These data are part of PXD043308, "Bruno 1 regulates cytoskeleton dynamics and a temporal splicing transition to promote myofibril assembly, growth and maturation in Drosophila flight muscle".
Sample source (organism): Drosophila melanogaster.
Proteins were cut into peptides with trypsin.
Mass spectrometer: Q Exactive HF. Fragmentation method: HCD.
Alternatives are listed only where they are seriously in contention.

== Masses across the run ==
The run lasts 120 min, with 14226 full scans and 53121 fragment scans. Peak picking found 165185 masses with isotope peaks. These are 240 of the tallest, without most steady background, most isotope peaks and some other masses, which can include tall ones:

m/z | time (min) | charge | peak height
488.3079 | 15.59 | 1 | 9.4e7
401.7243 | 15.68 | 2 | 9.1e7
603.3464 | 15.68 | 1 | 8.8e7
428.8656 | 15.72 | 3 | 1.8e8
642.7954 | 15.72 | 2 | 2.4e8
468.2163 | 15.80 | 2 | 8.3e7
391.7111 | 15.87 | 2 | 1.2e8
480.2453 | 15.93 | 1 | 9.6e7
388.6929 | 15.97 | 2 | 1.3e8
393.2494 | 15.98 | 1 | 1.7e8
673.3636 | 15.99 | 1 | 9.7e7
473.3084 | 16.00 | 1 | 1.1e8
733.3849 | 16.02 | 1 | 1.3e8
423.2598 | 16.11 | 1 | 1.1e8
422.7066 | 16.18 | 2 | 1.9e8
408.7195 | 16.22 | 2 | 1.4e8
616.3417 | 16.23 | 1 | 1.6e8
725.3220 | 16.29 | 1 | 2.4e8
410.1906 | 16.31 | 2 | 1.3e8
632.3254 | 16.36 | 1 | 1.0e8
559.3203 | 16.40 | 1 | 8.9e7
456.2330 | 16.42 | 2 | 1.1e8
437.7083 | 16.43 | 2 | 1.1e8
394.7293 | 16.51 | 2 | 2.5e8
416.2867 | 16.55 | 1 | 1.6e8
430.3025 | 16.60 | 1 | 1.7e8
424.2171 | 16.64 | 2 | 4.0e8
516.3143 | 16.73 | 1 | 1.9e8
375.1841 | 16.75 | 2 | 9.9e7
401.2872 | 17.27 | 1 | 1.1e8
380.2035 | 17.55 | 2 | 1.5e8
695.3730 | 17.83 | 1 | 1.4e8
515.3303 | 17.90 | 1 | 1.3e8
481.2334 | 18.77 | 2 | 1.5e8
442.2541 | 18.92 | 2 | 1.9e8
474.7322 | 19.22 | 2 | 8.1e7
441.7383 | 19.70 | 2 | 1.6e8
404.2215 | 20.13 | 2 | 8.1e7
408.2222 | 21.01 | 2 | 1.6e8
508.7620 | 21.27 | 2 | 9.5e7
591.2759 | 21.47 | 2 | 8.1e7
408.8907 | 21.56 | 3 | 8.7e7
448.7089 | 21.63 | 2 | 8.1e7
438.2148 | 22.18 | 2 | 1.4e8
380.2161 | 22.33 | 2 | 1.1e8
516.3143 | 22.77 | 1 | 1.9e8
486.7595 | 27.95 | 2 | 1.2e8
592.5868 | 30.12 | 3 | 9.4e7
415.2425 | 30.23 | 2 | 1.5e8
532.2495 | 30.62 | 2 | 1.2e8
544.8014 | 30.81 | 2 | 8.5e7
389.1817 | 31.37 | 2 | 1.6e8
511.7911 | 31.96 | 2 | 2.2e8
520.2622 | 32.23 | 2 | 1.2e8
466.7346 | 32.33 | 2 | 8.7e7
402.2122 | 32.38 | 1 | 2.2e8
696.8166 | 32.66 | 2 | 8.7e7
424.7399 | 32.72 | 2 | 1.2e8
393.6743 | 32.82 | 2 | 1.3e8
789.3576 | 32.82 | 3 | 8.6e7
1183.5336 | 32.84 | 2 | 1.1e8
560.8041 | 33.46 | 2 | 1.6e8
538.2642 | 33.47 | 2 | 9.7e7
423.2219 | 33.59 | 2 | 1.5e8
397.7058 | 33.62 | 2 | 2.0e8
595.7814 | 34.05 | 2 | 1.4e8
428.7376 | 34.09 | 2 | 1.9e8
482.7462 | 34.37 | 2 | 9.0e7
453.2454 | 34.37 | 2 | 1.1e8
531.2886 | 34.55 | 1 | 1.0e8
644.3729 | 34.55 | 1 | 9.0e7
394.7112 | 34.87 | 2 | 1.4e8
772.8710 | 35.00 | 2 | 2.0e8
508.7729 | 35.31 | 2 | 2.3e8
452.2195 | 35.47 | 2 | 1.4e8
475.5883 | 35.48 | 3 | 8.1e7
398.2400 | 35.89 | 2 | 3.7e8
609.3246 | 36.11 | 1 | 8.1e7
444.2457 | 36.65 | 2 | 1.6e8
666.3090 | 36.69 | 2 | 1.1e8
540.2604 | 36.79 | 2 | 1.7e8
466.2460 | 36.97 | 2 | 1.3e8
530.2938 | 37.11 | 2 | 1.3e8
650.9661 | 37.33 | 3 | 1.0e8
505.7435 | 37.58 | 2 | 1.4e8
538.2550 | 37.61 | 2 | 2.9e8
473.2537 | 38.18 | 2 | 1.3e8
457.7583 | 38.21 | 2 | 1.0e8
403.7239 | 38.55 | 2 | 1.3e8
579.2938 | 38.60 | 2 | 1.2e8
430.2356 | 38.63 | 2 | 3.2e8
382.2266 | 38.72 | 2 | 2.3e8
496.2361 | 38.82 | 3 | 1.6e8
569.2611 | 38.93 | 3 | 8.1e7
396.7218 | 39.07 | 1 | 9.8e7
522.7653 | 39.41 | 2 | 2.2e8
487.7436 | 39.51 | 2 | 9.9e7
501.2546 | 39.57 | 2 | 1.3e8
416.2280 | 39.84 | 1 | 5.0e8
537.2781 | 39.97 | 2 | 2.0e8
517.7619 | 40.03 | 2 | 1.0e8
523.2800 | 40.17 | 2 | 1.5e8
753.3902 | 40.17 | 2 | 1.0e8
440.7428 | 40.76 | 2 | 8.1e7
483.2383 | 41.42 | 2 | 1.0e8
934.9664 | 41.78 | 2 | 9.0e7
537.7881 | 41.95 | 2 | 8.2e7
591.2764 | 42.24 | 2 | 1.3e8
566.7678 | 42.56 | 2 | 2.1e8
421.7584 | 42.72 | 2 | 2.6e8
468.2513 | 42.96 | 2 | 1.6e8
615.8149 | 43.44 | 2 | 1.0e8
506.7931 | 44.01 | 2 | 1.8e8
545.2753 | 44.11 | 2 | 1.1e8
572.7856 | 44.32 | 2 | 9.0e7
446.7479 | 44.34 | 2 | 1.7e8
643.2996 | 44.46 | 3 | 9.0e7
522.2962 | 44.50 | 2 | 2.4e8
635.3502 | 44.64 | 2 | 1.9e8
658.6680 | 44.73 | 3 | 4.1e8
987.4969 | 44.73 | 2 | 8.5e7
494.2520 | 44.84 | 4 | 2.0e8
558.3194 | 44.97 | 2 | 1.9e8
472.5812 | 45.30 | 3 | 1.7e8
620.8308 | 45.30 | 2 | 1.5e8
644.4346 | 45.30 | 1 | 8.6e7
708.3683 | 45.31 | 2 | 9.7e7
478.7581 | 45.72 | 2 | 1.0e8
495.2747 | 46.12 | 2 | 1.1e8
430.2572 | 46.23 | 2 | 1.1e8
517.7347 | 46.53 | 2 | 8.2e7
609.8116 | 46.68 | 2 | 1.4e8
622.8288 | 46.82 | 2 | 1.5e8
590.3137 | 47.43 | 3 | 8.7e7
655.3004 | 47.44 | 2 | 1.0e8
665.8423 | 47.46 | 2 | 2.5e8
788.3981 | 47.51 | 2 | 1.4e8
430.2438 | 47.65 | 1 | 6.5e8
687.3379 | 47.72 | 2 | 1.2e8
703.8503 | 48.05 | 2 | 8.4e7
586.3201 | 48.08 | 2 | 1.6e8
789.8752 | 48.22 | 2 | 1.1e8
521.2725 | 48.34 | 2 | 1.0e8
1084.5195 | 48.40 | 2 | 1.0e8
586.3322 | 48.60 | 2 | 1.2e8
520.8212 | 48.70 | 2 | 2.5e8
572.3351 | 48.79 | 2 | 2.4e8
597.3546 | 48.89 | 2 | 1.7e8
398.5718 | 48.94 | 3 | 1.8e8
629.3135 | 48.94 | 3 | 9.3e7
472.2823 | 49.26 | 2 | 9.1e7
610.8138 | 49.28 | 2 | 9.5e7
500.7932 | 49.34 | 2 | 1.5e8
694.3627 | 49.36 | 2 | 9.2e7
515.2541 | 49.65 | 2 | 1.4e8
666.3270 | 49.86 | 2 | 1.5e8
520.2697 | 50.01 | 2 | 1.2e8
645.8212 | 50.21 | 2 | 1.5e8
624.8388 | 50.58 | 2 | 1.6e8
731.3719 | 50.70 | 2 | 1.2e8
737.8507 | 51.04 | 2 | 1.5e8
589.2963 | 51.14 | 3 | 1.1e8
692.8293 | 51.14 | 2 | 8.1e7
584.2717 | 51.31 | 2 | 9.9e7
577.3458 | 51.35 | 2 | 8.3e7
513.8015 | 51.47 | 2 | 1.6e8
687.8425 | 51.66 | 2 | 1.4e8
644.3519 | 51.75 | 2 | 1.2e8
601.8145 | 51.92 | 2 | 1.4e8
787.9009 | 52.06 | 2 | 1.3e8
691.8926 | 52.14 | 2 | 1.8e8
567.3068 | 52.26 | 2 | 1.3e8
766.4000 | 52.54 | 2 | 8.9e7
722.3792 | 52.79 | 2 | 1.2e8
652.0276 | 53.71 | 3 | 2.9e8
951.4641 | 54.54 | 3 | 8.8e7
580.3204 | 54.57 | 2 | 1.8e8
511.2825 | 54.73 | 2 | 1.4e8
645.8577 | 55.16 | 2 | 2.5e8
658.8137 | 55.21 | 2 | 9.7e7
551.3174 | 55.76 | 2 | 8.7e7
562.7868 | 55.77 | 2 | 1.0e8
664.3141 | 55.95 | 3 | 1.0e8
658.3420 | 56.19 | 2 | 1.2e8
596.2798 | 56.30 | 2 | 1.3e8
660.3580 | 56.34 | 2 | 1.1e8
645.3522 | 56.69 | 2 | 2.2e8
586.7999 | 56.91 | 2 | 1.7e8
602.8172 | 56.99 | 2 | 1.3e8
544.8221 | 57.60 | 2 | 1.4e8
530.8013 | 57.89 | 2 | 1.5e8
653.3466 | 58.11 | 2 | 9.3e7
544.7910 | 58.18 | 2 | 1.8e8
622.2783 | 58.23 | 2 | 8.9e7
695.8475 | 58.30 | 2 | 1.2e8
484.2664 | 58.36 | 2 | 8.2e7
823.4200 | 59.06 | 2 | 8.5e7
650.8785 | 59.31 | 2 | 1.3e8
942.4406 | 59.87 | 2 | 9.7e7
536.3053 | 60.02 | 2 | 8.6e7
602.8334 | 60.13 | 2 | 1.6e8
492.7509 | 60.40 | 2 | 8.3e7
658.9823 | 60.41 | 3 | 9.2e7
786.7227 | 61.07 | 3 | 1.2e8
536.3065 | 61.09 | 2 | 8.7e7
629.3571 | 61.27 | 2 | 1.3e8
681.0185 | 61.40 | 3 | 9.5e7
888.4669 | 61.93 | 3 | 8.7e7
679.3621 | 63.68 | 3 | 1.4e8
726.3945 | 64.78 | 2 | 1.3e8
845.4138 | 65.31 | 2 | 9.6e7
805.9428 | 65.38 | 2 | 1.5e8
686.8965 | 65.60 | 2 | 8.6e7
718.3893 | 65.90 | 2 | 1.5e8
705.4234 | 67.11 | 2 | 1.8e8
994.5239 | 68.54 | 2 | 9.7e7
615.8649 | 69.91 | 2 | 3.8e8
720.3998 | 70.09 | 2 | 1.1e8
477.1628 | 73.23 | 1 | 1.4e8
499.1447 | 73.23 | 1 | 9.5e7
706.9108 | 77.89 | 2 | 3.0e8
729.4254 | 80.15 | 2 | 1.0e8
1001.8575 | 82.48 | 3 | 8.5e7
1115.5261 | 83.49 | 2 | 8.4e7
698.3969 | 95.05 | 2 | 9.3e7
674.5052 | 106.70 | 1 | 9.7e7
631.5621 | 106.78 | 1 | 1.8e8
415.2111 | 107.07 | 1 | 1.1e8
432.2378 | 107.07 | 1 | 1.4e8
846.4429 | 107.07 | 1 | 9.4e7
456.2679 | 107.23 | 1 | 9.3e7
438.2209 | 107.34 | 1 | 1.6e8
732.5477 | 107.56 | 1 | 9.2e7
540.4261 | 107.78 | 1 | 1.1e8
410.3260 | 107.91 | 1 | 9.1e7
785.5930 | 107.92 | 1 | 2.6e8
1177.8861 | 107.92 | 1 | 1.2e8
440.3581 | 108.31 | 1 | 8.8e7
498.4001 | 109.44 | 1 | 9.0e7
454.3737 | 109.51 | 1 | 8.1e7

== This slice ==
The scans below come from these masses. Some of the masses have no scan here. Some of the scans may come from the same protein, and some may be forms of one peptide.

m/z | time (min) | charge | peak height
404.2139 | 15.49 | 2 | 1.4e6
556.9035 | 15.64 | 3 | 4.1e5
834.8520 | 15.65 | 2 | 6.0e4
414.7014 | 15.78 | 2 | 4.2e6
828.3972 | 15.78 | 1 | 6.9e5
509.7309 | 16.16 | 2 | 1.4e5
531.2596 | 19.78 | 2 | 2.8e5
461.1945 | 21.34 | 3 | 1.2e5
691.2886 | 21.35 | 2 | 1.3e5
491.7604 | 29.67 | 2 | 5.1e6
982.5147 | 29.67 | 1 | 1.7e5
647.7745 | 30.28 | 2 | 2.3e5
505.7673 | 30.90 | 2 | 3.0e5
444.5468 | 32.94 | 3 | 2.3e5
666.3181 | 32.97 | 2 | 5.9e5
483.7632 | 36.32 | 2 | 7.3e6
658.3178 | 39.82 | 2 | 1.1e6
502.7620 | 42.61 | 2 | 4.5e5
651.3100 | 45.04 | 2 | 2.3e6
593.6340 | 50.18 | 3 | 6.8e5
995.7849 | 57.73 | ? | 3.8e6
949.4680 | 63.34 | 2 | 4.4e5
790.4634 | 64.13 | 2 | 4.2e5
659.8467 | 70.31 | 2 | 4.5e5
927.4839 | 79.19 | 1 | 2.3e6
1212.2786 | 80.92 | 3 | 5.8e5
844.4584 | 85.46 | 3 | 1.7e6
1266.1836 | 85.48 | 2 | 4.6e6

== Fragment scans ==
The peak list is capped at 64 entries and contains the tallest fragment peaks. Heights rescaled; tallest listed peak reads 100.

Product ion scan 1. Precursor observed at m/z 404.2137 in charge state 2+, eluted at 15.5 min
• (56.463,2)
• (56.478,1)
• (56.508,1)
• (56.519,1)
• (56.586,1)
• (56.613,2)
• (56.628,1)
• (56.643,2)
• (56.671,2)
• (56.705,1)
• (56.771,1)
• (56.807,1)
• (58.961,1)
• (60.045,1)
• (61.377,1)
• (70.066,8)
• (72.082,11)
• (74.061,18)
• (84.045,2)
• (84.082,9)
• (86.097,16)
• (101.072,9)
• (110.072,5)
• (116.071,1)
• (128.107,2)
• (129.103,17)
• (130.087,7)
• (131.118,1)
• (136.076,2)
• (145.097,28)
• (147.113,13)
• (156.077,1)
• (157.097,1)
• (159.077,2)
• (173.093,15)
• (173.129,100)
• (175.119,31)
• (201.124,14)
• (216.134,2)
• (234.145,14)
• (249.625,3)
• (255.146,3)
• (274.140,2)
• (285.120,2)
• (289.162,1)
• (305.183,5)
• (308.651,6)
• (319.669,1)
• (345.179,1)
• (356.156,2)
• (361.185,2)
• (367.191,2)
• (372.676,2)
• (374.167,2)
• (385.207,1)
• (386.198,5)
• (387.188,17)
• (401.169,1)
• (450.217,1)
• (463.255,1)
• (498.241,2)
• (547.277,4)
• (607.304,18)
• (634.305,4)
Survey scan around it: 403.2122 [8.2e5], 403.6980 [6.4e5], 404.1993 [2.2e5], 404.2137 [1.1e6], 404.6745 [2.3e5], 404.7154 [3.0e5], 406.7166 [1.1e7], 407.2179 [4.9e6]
Peak annotations:
147.113 → y(1) +K
234.145 → y(2) +S
305.183 → y(3) +A
463.255 → y(5) +SA
607.304 → y(7) +SG
201.124 → b(2) +TV
345.179 → b(4) +SG
129.103 → y(1)-H2O
130.087 → y(1)-NH3
216.134 → y(2)-H2O
74.061 → a(1)
173.129 → a(2)
159.077 → internal SA
60.045 → imm. S
72.082 → imm. V
84.082 → imm. K-NH3
Call: TVSGSAASK
Probability: 0.99

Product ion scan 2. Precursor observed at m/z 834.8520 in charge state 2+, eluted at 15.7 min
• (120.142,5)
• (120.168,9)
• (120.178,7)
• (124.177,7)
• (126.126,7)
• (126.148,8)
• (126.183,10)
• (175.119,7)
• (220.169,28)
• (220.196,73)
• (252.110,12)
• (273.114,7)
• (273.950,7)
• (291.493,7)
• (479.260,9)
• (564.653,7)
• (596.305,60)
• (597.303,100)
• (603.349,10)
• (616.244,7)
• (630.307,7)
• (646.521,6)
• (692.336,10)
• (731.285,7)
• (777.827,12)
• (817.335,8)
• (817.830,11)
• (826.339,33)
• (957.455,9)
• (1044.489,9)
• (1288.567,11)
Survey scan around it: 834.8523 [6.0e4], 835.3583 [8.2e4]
Peak annotations:
175.119 → y(1) +R
692.336 → y(7)
957.455 → y(9) +HQ
1044.489 → y(10) +S
1288.567 → y(12) +ED
777.827 → y(14)^2 +HE
252.110 → b(2) +NH
826.339 → precursor-NH3^2
Call: NHEEDSHQGTQSGSR
Probability: 0.99

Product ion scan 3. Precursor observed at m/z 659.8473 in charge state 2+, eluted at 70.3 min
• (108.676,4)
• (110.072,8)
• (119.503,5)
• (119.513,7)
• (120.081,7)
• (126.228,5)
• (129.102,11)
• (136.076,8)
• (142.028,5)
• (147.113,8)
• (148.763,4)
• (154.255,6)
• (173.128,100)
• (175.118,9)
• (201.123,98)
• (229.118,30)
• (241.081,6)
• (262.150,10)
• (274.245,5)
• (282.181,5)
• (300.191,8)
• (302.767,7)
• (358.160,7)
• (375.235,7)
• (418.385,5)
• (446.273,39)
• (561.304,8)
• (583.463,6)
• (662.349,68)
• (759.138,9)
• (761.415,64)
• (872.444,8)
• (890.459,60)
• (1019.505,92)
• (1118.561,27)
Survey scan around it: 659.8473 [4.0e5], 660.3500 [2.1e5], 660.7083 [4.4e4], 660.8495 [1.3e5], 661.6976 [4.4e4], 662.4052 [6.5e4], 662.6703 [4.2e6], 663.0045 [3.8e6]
Peak annotations:
175.118 → y(1) +R
262.150 → y(2) +S
375.235 → y(3) +L
446.273 → y(4) +A
561.304 → y(5) +D
662.349 → y(6) +T
761.415 → y(7) +V
890.459 → y(8) +E
1019.505 → y(9) +E
1118.561 → y(10) +V
201.123 → b(2) +SL
300.191 → b(3) +V
872.444 → y(8)-H2O
282.181 → b(3)-H2O
173.128 → a(2)
229.118 → internal VE
358.160 → internal VEE
Call: SLVEEVTDALSR
Probability: 0.99

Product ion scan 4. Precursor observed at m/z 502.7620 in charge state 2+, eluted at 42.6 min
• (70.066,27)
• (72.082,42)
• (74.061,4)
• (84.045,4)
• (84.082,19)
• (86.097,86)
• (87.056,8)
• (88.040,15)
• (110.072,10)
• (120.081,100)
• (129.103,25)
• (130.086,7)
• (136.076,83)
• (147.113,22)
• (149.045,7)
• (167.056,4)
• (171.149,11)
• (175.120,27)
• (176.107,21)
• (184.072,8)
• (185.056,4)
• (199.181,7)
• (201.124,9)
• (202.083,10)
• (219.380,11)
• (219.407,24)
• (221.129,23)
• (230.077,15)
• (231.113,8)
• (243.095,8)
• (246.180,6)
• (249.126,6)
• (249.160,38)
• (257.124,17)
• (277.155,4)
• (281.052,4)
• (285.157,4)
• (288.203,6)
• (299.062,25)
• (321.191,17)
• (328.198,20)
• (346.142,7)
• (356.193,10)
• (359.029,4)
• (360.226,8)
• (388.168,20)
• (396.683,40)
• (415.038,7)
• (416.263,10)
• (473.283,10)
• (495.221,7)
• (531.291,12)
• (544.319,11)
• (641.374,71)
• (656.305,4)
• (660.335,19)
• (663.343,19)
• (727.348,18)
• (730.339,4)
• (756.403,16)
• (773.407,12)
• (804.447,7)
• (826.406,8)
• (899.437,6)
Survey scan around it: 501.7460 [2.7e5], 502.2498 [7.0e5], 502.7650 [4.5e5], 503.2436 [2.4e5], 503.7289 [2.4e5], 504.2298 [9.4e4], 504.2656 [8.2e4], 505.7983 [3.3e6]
Peak annotations:
175.120 → y(1) +R
473.283 → y(4) +LNA
544.319 → y(5) +A
641.374 → y(6) +P
321.191 → y(6)^2
756.403 → y(7) +D
249.126 → b(2) +FT
231.113 → b(2)-H2O
346.142 → b(3)-H2O
221.129 → a(2)
70.066 → imm. P
74.061 → imm. T
86.097 → imm. L/I
87.056 → imm. N
88.040 → imm. D
120.081 → imm. F
Call: FTDPALNAR
Probability: 0.99

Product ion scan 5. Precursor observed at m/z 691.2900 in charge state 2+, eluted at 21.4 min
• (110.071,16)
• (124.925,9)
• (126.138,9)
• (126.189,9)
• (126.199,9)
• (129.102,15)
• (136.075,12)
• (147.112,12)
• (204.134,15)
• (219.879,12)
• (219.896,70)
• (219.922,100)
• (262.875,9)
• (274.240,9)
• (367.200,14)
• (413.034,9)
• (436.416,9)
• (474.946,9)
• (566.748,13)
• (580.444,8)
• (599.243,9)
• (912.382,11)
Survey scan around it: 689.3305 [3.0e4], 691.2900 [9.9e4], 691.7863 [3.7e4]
Peak annotations:
147.112 → y(1) +K
204.134 → y(2) +G
367.200 → y(3) +Y
912.382 → y(8)
129.102 → y(1)-H2O
110.071 → imm. H
136.075 → imm. Y
Call: NAHM(+15.99)SDDEVYGK
Probability: 0.85
Also possible: none of these [0.15]

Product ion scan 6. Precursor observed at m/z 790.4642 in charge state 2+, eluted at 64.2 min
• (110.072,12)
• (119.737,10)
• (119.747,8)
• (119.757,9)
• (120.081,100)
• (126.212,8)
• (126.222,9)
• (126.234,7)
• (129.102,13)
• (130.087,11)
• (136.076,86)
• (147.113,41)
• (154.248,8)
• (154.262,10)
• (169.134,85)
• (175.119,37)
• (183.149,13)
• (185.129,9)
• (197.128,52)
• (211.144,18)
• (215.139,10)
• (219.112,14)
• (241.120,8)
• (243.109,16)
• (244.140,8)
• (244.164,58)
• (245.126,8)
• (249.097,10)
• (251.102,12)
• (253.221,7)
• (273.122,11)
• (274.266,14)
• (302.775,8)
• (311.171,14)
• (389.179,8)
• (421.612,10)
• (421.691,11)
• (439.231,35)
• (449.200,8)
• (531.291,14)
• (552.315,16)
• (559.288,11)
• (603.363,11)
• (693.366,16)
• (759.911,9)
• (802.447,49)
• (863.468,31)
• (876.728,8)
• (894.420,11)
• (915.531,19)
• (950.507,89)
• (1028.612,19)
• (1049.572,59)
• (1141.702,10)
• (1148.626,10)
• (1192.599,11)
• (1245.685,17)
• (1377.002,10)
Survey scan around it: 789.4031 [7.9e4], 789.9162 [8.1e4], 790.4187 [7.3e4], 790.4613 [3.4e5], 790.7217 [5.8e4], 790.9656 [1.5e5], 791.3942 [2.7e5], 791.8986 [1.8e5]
Peak annotations:
147.113 → y(1) +K
244.164 → y(2) +P
802.447 → y(8)
915.531 → y(9) +L
1028.612 → y(10) +L
1141.702 → y(11) +L
197.128 → b(2) +PV
311.171 → b(3) +N
439.231 → b(4) +Q
552.315 → b(5) +L
129.102 → y(1)-H2O
130.087 → y(1)-NH3
169.134 → a(2)
183.149 → internal IP-CO
211.144 → internal IP
243.109 → internal NQ
389.179 → internal GPAY
136.076 → imm. Y
Call: PVNQLLLGPAYGIPK
Probability: 0.99

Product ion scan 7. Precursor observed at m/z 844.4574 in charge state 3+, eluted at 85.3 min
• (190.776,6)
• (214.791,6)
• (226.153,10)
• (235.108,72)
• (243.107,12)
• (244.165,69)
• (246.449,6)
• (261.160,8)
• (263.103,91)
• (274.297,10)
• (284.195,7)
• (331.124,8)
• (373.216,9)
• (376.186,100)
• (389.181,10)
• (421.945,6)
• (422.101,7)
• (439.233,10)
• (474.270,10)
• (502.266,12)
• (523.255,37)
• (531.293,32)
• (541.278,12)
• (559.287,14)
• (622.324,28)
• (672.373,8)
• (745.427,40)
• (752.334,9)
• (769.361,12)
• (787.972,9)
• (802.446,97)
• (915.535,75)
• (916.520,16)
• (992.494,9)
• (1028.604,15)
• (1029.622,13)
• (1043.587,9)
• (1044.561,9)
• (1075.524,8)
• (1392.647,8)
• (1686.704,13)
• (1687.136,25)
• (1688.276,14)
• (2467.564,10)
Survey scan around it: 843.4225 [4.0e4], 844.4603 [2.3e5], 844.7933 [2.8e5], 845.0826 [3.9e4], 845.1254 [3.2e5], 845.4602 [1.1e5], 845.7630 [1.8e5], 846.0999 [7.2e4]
Against scan 6, the neutral mass is about 951.44 Da heavier. Shared peaks include scan 6's y(2), y(8) and y(9).
Peak annotations:
244.165 → y(2) +PK
745.427 → y(7)
373.216 → y(7)^2
802.446 → y(8) +G
915.535 → y(9) +L
263.103 → b(2) +DF
376.186 → b(3) +L
523.255 → b(4) +F
622.324 → b(5) +V
226.153 → y(2)-H2O
235.108 → a(2)
243.107 → internal NQ
261.160 → internal FL
284.195 → internal LLG
331.124 → internal SQD
389.181 → internal GPAY
439.233 → internal PVNQ
502.266 → internal PAYGI
Call: DFLFVSQDPVNQLLLGPAYGIPK
Probability: 0.90

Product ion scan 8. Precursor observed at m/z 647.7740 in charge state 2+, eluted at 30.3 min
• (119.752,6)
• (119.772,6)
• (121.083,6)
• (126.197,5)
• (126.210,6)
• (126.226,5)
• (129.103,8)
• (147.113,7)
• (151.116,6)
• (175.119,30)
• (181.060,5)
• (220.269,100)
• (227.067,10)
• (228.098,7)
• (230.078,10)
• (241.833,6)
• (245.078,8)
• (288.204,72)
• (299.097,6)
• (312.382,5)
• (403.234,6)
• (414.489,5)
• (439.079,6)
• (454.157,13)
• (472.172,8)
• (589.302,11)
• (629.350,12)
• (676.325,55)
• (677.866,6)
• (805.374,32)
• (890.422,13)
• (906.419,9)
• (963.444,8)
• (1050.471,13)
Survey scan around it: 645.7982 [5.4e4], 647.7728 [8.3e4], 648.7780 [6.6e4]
Peak annotations:
175.119 → y(1) +R
288.204 → y(2) +L
403.234 → y(3) +D
589.302 → y(5) +GE
676.325 → y(6) +S
805.374 → y(7) +E
906.419 → y(8) +T
963.444 → y(9) +G
1050.471 → y(10) +S
245.078 → b(2) +ED
227.067 → b(2)-H2O
472.172 → b(5)-H2O
Call: EDSGTESGEDLR
Probability: 0.99

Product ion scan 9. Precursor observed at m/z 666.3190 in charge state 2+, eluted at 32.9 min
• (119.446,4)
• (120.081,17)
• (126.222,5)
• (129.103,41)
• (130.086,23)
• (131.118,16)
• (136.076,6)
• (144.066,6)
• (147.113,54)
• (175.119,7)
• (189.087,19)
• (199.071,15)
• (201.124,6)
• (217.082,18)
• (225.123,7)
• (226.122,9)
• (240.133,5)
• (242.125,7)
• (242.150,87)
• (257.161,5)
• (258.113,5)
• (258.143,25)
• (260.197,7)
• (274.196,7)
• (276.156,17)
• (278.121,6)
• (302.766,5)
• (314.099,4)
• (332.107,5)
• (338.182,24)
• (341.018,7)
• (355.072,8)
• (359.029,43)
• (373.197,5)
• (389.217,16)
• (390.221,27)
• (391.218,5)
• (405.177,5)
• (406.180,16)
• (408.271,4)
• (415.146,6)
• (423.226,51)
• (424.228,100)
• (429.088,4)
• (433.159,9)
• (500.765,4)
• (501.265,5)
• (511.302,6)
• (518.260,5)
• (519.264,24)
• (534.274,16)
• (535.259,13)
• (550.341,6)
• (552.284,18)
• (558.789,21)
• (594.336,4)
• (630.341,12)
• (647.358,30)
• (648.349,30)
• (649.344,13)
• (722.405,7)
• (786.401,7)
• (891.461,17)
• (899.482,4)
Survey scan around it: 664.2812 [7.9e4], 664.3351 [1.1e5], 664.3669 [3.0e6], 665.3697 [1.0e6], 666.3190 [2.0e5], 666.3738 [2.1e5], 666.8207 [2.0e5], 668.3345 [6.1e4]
Peak annotations:
147.113 → y(1) +K
260.197 → y(2) +I
511.302 → y(4) +HN
786.401 → y(6) +QM(+15.99)
899.482 → y(7) +L
500.765 → y(8)^2 +T
217.082 → b(2) +DT
332.107 → b(3) +D
433.159 → b(4) +T
129.103 → y(1)-H2O
130.086 → y(1)-NH3
594.336 → y(5)-CH4SO
199.071 → b(2)-H2O
314.099 → b(3)-H2O
415.146 → b(4)-H2O
189.087 → a(2)
501.265 → y(8)^2 13C
Call: DTDTLQM(+15.99)HNIK
Probability: 0.99

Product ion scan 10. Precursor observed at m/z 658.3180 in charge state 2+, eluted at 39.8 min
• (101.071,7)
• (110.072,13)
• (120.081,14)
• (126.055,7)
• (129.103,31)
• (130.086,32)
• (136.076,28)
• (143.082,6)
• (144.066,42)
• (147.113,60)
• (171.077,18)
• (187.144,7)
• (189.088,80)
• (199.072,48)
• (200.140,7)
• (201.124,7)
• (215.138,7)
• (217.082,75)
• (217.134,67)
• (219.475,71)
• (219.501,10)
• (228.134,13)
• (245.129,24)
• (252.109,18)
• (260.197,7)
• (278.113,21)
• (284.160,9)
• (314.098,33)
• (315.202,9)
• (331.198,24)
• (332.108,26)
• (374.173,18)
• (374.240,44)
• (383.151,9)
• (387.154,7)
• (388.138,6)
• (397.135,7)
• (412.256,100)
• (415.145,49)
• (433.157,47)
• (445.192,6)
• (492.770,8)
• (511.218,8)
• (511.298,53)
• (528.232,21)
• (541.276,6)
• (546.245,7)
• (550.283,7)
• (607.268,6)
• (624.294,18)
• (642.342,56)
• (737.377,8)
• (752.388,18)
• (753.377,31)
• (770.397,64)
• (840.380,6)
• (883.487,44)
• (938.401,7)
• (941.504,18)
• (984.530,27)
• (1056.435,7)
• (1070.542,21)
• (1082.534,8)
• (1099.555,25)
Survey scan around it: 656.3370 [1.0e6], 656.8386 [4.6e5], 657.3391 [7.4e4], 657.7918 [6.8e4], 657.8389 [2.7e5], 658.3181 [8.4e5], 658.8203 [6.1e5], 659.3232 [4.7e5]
Compared with scan 9, the neutral mass is about 16.00 Da lighter. Recurring here: that scan's b(2), b(3), b(4), y(1), y(2) and y(4). Moved by the same mass, divided by the ion's charge: scan 9's y(6) to 770.397, y(7) to 883.487, y(8)^2 to 492.770.
Peak annotations:
147.113 → y(1) +K
260.197 → y(2) +I
374.240 → y(3) +N
511.298 → y(4) +H
642.342 → y(5) +M
770.397 → y(6) +Q
883.487 → y(7) +L
984.530 → y(8) +T
492.770 → y(8)^2
1099.555 → y(9) +D
550.283 → y(9)^2
217.082 → b(2) +DT
332.108 → b(3) +D
433.157 → b(4) +T
546.245 → b(5) +L
1056.435 → b(9)
129.103 → y(1)-H2O
130.086 → y(1)-NH3
753.377 → y(6)-NH3
1082.534 → y(9)-NH3
541.276 → y(9)-H2O^2
199.072 → b(2)-H2O
314.098 → b(3)-H2O
415.145 → b(4)-H2O
528.232 → b(5)-H2O
189.088 → a(2)
187.144 → internal TL-CO
200.140 → internal NI-CO
215.138 → internal TL
228.134 → internal NI
252.109 → internal HN
383.151 → internal MHN
101.071 → imm. Q
110.072 → imm. H
Call: DTDTLQMHNIK
Probability: 0.99

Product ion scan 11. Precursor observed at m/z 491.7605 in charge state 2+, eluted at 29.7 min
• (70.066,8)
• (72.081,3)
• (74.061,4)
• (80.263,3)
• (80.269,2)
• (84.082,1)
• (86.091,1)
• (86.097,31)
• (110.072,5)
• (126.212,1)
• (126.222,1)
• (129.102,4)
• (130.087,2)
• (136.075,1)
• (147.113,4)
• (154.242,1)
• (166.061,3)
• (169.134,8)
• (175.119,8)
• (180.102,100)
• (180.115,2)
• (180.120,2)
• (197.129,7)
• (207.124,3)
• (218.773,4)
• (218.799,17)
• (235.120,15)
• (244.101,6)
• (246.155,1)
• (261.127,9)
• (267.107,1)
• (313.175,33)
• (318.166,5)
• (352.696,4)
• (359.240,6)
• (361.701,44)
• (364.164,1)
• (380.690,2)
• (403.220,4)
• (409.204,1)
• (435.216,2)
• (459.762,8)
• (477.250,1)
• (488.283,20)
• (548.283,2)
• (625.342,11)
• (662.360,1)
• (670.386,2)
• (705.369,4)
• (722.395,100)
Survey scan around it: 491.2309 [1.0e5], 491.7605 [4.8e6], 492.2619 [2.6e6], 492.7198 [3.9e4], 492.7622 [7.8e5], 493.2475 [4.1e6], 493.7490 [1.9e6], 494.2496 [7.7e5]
Peak annotations:
175.119 → y(1) +R
246.155 → y(2) +A
359.240 → y(3) +L
488.283 → y(4) +E
625.342 → y(5) +H
313.175 → y(5)^2
722.395 → y(6) +P
361.701 → y(6)^2
435.216 → y(7)^2 +M(+15.99)
261.127 → b(2) +LM(+15.99)
705.369 → y(6)-NH3
352.696 → y(6)-H2O^2
403.220 → y(7)-CH4SO^2
197.129 → b(2)-CH4SO
459.762 → precursor-CH4SO^2
207.124 → internal PH-CO
235.120 → internal PH
267.107 → internal HE
364.164 → internal PHE
548.283 → internal PHELA
70.066 → imm. P
86.097 → imm. L/I
110.072 → imm. H
Call: LM(+15.99)PHELAR
Probability: 0.99

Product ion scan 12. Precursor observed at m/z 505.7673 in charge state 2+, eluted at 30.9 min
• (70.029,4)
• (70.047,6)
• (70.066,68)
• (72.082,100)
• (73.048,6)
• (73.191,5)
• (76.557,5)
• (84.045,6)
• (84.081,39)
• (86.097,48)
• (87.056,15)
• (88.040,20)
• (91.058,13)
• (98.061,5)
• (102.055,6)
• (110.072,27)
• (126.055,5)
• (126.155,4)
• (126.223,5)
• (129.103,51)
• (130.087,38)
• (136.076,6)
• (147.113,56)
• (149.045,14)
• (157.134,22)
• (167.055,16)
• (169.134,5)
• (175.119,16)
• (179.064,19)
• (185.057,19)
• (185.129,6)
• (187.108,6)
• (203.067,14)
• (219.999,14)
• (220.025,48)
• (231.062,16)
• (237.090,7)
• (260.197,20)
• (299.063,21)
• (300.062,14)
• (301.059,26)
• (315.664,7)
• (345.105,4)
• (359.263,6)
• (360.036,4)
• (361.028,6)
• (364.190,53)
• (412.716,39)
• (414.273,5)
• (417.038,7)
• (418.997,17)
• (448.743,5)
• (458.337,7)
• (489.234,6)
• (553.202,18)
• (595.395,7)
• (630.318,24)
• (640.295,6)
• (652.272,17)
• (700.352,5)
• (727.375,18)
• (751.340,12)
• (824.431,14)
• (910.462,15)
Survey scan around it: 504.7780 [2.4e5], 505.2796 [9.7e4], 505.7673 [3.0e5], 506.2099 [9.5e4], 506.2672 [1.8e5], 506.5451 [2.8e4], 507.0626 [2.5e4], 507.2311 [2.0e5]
Peak annotations:
147.113 → y(1) +K
260.197 → y(2) +L
359.263 → y(3) +V
458.337 → y(4) +V
595.395 → y(5) +H
231.062 → b(2) +DD
345.105 → b(3) +N
553.202 → b(5) +AH
652.272 → b(6) +V
751.340 → b(7) +V
129.103 → y(1)-H2O
130.087 → y(1)-NH3
88.040 → a(1)
203.067 → a(2)
72.082 → imm. V
84.081 → imm. K-NH3
86.097 → imm. L/I
87.056 → imm. N
110.072 → imm. H
Call: DDNAHVVLK
Probability: 0.99

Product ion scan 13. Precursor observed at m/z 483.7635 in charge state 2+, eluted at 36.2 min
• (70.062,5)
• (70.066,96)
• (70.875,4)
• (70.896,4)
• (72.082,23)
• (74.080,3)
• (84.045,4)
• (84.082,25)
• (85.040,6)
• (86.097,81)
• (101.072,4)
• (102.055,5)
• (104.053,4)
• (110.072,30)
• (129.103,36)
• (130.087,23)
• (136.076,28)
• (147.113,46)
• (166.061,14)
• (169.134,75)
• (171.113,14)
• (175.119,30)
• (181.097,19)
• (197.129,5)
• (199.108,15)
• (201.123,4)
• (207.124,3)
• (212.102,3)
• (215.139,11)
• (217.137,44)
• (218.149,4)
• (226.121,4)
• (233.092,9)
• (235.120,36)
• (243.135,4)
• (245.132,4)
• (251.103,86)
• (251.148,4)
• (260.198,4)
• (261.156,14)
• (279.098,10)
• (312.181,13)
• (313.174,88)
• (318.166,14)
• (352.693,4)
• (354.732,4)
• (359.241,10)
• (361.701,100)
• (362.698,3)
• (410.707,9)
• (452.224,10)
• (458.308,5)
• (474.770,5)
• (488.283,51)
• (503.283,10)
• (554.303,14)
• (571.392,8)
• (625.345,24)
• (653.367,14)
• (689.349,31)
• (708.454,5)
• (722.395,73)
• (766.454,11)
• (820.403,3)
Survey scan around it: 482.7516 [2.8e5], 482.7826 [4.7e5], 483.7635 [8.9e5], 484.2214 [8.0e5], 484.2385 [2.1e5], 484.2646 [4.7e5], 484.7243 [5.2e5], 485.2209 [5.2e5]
Compared with scan 11, the neutral mass is about 15.99 Da lighter. Recurring here: that scan's y(1), y(3), y(4), y(5), y(5)^2, y(6) and y(6)^2. Shifted by that mass: scan 11's b(2) to 245.132.
Peak annotations:
175.119 → y(1) +R
359.241 → y(3) +LA
488.283 → y(4) +E
625.345 → y(5) +H
313.174 → y(5)^2
722.395 → y(6) +P
361.701 → y(6)^2
245.132 → b(2) +LM
352.693 → y(6)-H2O^2
217.137 → a(2)
207.124 → internal PH-CO
215.139 → internal EL-CO
235.120 → internal PH
243.135 → internal EL
70.066 → imm. P
84.045 → imm. E-H2O
86.097 → imm. L/I
102.055 → imm. E
104.053 → imm. M
110.072 → imm. H
Call: LMPHELAR
Probability: 0.90

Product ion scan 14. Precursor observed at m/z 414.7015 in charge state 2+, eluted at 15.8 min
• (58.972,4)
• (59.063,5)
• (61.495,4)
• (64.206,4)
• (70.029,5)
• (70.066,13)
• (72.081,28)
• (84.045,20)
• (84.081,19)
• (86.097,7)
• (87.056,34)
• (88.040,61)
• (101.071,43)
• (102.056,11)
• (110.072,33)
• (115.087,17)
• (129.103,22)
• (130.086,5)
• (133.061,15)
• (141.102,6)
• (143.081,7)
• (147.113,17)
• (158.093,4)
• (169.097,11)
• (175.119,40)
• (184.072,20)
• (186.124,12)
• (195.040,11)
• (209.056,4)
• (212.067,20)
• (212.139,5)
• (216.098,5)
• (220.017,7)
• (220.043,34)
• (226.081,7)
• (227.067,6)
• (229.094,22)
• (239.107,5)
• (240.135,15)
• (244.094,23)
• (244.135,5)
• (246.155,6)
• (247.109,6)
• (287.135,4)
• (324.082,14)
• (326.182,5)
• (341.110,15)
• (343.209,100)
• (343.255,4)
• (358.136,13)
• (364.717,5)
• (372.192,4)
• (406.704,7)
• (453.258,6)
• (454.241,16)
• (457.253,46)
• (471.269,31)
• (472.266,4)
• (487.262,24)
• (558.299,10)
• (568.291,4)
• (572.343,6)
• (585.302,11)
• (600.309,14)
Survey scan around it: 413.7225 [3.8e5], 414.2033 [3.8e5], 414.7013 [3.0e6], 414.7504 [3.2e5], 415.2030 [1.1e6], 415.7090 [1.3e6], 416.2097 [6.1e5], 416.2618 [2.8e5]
Peak annotations:
175.119 → y(1) +R
246.155 → y(2) +A
343.209 → y(3) +P
471.269 → y(4) +Q
600.309 → y(5) +E
229.094 → b(2) +NN
358.136 → b(3) +E
158.093 → y(1)-NH3
326.182 → y(3)-NH3
453.258 → y(4)-H2O
454.241 → y(4)-NH3
212.067 → b(2)-NH3
341.110 → b(3)-NH3
87.056 → a(1)
70.066 → imm. P
84.045 → imm. E-H2O
101.071 → imm. Q
102.056 → imm. E
Call: NNEQPAR
Probability: 0.98

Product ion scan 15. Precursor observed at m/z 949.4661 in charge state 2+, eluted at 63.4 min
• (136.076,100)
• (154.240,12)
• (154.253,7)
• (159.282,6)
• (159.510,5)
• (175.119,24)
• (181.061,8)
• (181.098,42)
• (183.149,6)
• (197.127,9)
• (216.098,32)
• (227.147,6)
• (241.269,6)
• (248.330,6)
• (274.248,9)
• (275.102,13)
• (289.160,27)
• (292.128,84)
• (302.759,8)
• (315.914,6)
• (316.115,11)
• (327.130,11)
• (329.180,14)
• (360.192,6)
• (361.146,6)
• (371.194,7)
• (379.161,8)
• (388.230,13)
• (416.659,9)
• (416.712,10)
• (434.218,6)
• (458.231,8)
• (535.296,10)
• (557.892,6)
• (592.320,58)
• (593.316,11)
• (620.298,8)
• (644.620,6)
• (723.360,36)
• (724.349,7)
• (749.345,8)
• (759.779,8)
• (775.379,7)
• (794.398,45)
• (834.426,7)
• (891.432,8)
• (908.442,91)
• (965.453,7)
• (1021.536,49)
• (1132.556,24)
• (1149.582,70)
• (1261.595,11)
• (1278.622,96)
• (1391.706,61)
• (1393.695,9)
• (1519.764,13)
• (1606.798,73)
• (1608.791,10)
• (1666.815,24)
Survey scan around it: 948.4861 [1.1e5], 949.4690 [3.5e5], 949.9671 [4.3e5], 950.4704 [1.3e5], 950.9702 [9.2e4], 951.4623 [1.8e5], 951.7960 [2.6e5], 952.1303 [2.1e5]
Peak annotations:
175.119 → y(1) +R
289.160 → y(2) +N
388.230 → y(3) +V
535.296 → y(4) +F
592.320 → y(5) +G
723.360 → y(6) +M
794.398 → y(7) +A
908.442 → y(8) +N
1149.582 → y(10) +QL
1278.622 → y(11) +E
1391.706 → y(12) +L
1519.764 → y(13) +Q
1606.798 → y(14) +S
292.128 → b(2) +YQ
379.161 → b(3) +S
620.298 → b(5) +QL
749.345 → b(6) +E
1132.556 → y(10)-NH3
1261.595 → y(11)-NH3
275.102 → b(2)-NH3
216.098 → internal QS
329.180 → internal SQL
371.194 → internal QLE
136.076 → imm. Y
Call: YQSQLEQLNAMGFVNR
Probability: 0.99

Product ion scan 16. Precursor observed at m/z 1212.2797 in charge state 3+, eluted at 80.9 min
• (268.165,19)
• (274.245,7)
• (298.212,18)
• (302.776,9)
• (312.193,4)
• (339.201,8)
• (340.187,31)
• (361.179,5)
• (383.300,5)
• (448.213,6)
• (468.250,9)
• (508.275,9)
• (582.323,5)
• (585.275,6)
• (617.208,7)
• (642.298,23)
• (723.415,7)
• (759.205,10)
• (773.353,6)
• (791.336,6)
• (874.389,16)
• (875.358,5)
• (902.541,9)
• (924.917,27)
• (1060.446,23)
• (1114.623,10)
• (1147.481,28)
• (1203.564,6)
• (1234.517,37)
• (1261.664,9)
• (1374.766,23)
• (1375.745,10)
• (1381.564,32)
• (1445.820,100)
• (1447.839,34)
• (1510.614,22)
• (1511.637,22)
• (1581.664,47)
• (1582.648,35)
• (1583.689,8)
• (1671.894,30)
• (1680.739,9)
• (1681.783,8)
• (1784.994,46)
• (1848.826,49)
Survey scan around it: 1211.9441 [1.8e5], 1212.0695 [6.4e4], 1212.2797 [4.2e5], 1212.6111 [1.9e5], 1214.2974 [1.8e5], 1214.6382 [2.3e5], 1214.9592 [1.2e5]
Peak annotations:
361.179 → y(3) +ADR
448.213 → y(4) +S
585.275 → y(5) +H
642.298 → y(6) +G
874.389 → y(8) +TM
1060.446 → y(10) +GE
1147.481 → y(11) +S
1234.517 → y(12) +S
1381.564 → y(13) +F
1510.614 → y(14) +E
1581.664 → y(15) +A
791.336 → y(15)^2
1680.739 → y(16) +V
1848.826 → y(18) +PA
924.917 → y(18)^2
298.212 → b(3) +LAL
902.541 → b(8)
1114.623 → b(10) +PD
1374.766 → b(12) +FL
1445.820 → b(13) +A
723.415 → b(13)^2
1671.894 → b(15) +PE
1784.994 → b(16) +L
268.165 → internal PAV
339.201 → internal PAVA
340.187 → internal PEL
508.275 → internal PELPA
Call: LALLSTFRPDFLAPELPAVAEFSSGETMGHSADR as its M+2 isotope
Probability: 0.99

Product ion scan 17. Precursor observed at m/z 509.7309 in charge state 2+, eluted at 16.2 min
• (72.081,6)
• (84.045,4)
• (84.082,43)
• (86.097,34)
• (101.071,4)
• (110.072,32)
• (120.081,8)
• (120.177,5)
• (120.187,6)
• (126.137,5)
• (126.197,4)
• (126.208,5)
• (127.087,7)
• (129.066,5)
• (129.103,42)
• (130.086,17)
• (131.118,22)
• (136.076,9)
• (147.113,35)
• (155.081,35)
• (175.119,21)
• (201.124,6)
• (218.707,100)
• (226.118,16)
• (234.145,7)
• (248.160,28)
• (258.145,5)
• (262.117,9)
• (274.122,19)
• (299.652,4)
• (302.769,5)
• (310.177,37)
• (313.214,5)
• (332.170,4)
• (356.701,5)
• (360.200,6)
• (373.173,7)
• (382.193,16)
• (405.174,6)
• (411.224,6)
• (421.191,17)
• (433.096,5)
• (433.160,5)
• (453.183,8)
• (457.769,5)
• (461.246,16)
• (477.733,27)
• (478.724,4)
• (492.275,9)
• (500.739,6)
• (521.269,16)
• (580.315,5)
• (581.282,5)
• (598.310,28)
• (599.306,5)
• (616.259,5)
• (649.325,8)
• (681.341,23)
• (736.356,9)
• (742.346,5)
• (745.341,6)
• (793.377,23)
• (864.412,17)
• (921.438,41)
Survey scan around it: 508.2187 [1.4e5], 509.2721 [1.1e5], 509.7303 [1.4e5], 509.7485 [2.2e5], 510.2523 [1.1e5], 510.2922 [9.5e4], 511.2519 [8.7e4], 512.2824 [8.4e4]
Peak annotations:
175.119 → y(1) +R
360.200 → y(3) +AN
461.246 → y(4) +T
598.310 → y(5) +H
299.652 → y(5)^2
745.341 → y(6) +M(+15.99)
373.173 → y(6)^2
453.183 → y(7)^2 +C(+57.02)
274.122 → b(2) +LC(+57.02)
581.282 → y(5)-NH3
681.341 → y(6)-CH4SO
421.191 → y(7)-CH4SO^2
477.733 → precursor-CH4SO^2
86.097 → imm. L/I
110.072 → imm. H
Call: LC(+57.02)M(+15.99)HTANR
Probability: 0.99

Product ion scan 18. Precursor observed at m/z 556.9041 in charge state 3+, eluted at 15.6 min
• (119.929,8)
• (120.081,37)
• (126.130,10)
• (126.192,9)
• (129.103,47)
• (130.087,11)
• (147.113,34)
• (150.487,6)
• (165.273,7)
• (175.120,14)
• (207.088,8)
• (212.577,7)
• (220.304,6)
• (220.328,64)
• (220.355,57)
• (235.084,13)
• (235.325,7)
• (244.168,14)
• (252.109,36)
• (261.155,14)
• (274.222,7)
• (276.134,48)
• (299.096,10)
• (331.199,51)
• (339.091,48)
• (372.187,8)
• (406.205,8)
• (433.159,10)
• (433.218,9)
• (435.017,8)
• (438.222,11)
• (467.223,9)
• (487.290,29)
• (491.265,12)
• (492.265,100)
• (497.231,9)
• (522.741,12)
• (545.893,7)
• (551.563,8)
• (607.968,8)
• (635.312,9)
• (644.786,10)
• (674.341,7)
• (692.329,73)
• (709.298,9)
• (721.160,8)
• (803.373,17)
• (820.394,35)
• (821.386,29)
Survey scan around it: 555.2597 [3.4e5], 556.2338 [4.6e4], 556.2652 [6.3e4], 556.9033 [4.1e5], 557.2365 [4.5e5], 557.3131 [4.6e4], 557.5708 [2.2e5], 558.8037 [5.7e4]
Same neutral mass as scan 2, at another charge and at about the same time. The peaks in common include that scan's b(2), y(1) and y(7).
Peak annotations:
175.120 → y(1) +R
406.205 → y(4) +SGS
635.312 → y(6) +TQ
692.329 → y(7) +G
820.394 → y(8) +Q
522.741 → y(10)^2 +SH
644.786 → y(12)^2 +ED
709.298 → y(13)^2 +E
252.109 → b(2) +NH
803.373 → y(8)-NH3
235.084 → b(2)-NH3
Call: NHEEDSHQGTQSGSR
Probability: 0.99

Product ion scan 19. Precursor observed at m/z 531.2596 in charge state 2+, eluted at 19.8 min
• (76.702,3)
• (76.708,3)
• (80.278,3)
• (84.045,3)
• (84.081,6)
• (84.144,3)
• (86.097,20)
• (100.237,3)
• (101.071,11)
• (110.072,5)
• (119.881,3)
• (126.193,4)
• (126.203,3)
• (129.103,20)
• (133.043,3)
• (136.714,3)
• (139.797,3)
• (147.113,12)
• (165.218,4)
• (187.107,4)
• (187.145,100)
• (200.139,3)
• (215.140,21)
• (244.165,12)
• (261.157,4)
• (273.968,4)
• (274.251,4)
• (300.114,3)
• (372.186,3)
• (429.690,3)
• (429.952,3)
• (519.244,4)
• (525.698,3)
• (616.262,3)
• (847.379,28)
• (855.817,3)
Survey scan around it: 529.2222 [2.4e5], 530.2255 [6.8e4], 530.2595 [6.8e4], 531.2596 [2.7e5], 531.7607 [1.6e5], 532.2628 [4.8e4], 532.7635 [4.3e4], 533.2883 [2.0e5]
Peak annotations:
147.113 → y(1) +K
261.157 → y(2) +N
519.244 → y(4) +EE
847.379 → y(7) +AEQ
215.140 → b(2) +TI
129.103 → y(1)-H2O
372.186 → y(3)-H2O
187.145 → a(2)
84.045 → imm. E-H2O
84.081 → imm. K-NH3
86.097 → imm. L/I
101.071 → imm. Q
Call: TIAEQEENK
Probability: 0.98

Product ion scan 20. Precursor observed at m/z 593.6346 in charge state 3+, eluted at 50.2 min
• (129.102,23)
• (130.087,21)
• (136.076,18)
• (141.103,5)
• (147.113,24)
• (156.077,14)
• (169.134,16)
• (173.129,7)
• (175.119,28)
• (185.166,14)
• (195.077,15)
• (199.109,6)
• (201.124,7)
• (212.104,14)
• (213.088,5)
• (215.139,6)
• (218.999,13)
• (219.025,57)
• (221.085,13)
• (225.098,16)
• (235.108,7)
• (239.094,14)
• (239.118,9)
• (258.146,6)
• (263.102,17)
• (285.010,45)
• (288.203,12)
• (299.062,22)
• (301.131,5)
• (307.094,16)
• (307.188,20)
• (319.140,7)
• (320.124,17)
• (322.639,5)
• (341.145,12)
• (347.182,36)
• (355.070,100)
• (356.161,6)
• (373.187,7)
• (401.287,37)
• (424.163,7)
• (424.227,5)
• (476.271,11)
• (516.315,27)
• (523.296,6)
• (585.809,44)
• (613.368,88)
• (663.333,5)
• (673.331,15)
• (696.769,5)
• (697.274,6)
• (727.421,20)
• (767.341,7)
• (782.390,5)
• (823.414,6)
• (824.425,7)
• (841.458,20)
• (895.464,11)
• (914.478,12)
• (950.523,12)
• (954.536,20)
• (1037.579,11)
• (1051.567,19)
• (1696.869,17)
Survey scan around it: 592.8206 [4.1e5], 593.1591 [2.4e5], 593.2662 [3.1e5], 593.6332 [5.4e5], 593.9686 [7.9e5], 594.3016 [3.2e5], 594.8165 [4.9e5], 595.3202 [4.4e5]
Peak annotations:
175.119 → y(1) +R
288.203 → y(2) +L
401.287 → y(3) +L
516.315 → y(4) +D
613.368 → y(5) +P
307.188 → y(5)^2
727.421 → y(6) +N
841.458 → y(7) +N
954.536 → y(8) +L
663.333 → y(11)^2 +SHM(+15.99)
212.104 → b(2) +NP
341.145 → b(3) +E
824.425 → y(7)-NH3
1037.579 → y(9)-CH4SO
195.077 → b(2)-NH3
Call: NPEISHM(+15.99)LNNPDLLR
Probability: 0.99

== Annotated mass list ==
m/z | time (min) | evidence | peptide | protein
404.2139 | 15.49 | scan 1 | TVSGSAASK | Uncharacterized protein, isoform T (M9PDW8)
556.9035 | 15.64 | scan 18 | NHEEDSHQGTQSGSR | Uncharacterized protein, isoform T (M9PDW8)
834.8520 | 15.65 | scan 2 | NHEEDSHQGTQSGSR | Uncharacterized protein, isoform T (M9PDW8)
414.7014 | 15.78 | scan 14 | NNEQPAR | Ubqn
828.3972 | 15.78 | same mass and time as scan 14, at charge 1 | NNEQPAR | Ubqn
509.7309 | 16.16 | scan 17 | LC(+57.02)M(+15.99)HTANR | Mtpbeta
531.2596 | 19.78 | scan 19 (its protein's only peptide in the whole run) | TIAEQEENK | LD33689p (Q7K4L9) (rests on one peptide)
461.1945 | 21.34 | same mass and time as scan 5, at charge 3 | NAHM(+15.99)SDDEVYGK | Uncharacterized protein, isoform T (M9PDW8)
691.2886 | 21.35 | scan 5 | NAHM(+15.99)SDDEVYGK | Uncharacterized protein, isoform T (M9PDW8)
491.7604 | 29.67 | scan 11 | LM(+15.99)PHELAR | Mtpbeta
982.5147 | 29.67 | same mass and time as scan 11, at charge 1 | LM(+15.99)PHELAR | Mtpbeta
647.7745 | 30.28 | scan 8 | EDSGTESGEDLR | Uncharacterized protein, isoform T (M9PDW8)
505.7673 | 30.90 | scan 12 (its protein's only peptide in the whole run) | DDNAHVVLK | Uncharacterized protein, isoform E (A0A0B4KFK4) (rests on one peptide)
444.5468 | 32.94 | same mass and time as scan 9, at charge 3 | DTDTLQM(+15.99)HNIK | Ubqn
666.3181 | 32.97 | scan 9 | DTDTLQM(+15.99)HNIK | Ubqn
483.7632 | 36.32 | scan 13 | LMPHELAR | Mtpbeta
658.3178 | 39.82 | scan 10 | DTDTLQMHNIK | Ubqn
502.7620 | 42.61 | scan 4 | FTDPALNAR | Uncharacterized protein, isoform T (M9PDW8)
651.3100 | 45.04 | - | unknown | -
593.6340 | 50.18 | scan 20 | NPEISHM(+15.99)LNNPDLLR | Ubqn
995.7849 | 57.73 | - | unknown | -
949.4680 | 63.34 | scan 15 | YQSQLEQLNAMGFVNR | Ubqn
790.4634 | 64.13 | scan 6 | PVNQLLLGPAYGIPK | Mtpbeta
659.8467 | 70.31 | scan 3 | SLVEEVTDALSR | Uncharacterized protein, isoform T (M9PDW8)
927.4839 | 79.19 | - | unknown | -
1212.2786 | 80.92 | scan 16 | LALLSTFRPDFLAPELPAVAEFSSGETMGHSADR as its M+2 isotope | Mtpbeta
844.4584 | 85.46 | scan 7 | DFLFVSQDPVNQLLLGPAYGIPK | Mtpbeta
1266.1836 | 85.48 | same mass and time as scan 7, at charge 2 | DFLFVSQDPVNQLLLGPAYGIPK | Mtpbeta

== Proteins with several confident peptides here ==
- Scans 1, 2, 3, 4, 5, 8 and 18: 6 peptides of Uncharacterized protein, isoform T (CG3950, M9PDW8). These scans cover residues 3376-3387, 3411-3422, 4290-4301, 4783-4797, 5012-5020 and 5063-5071 of its 5182 residues.
- Scans 6, 7, 11, 13, 16 and 17: 5 peptides of acetyl-CoA C-acyltransferase (Mtpbeta, O77466). These scans cover residues 64-71, 186-219, 330-352 and 428-435 of its 469 residues.
- Scans 9, 10, 14, 15 and 20: 4 peptides of Ubiquilin-like protein (Ubqn, Q9VWD9). These scans cover residues 59-69, 84-90, 175-189 and 502-517 of its 547 residues.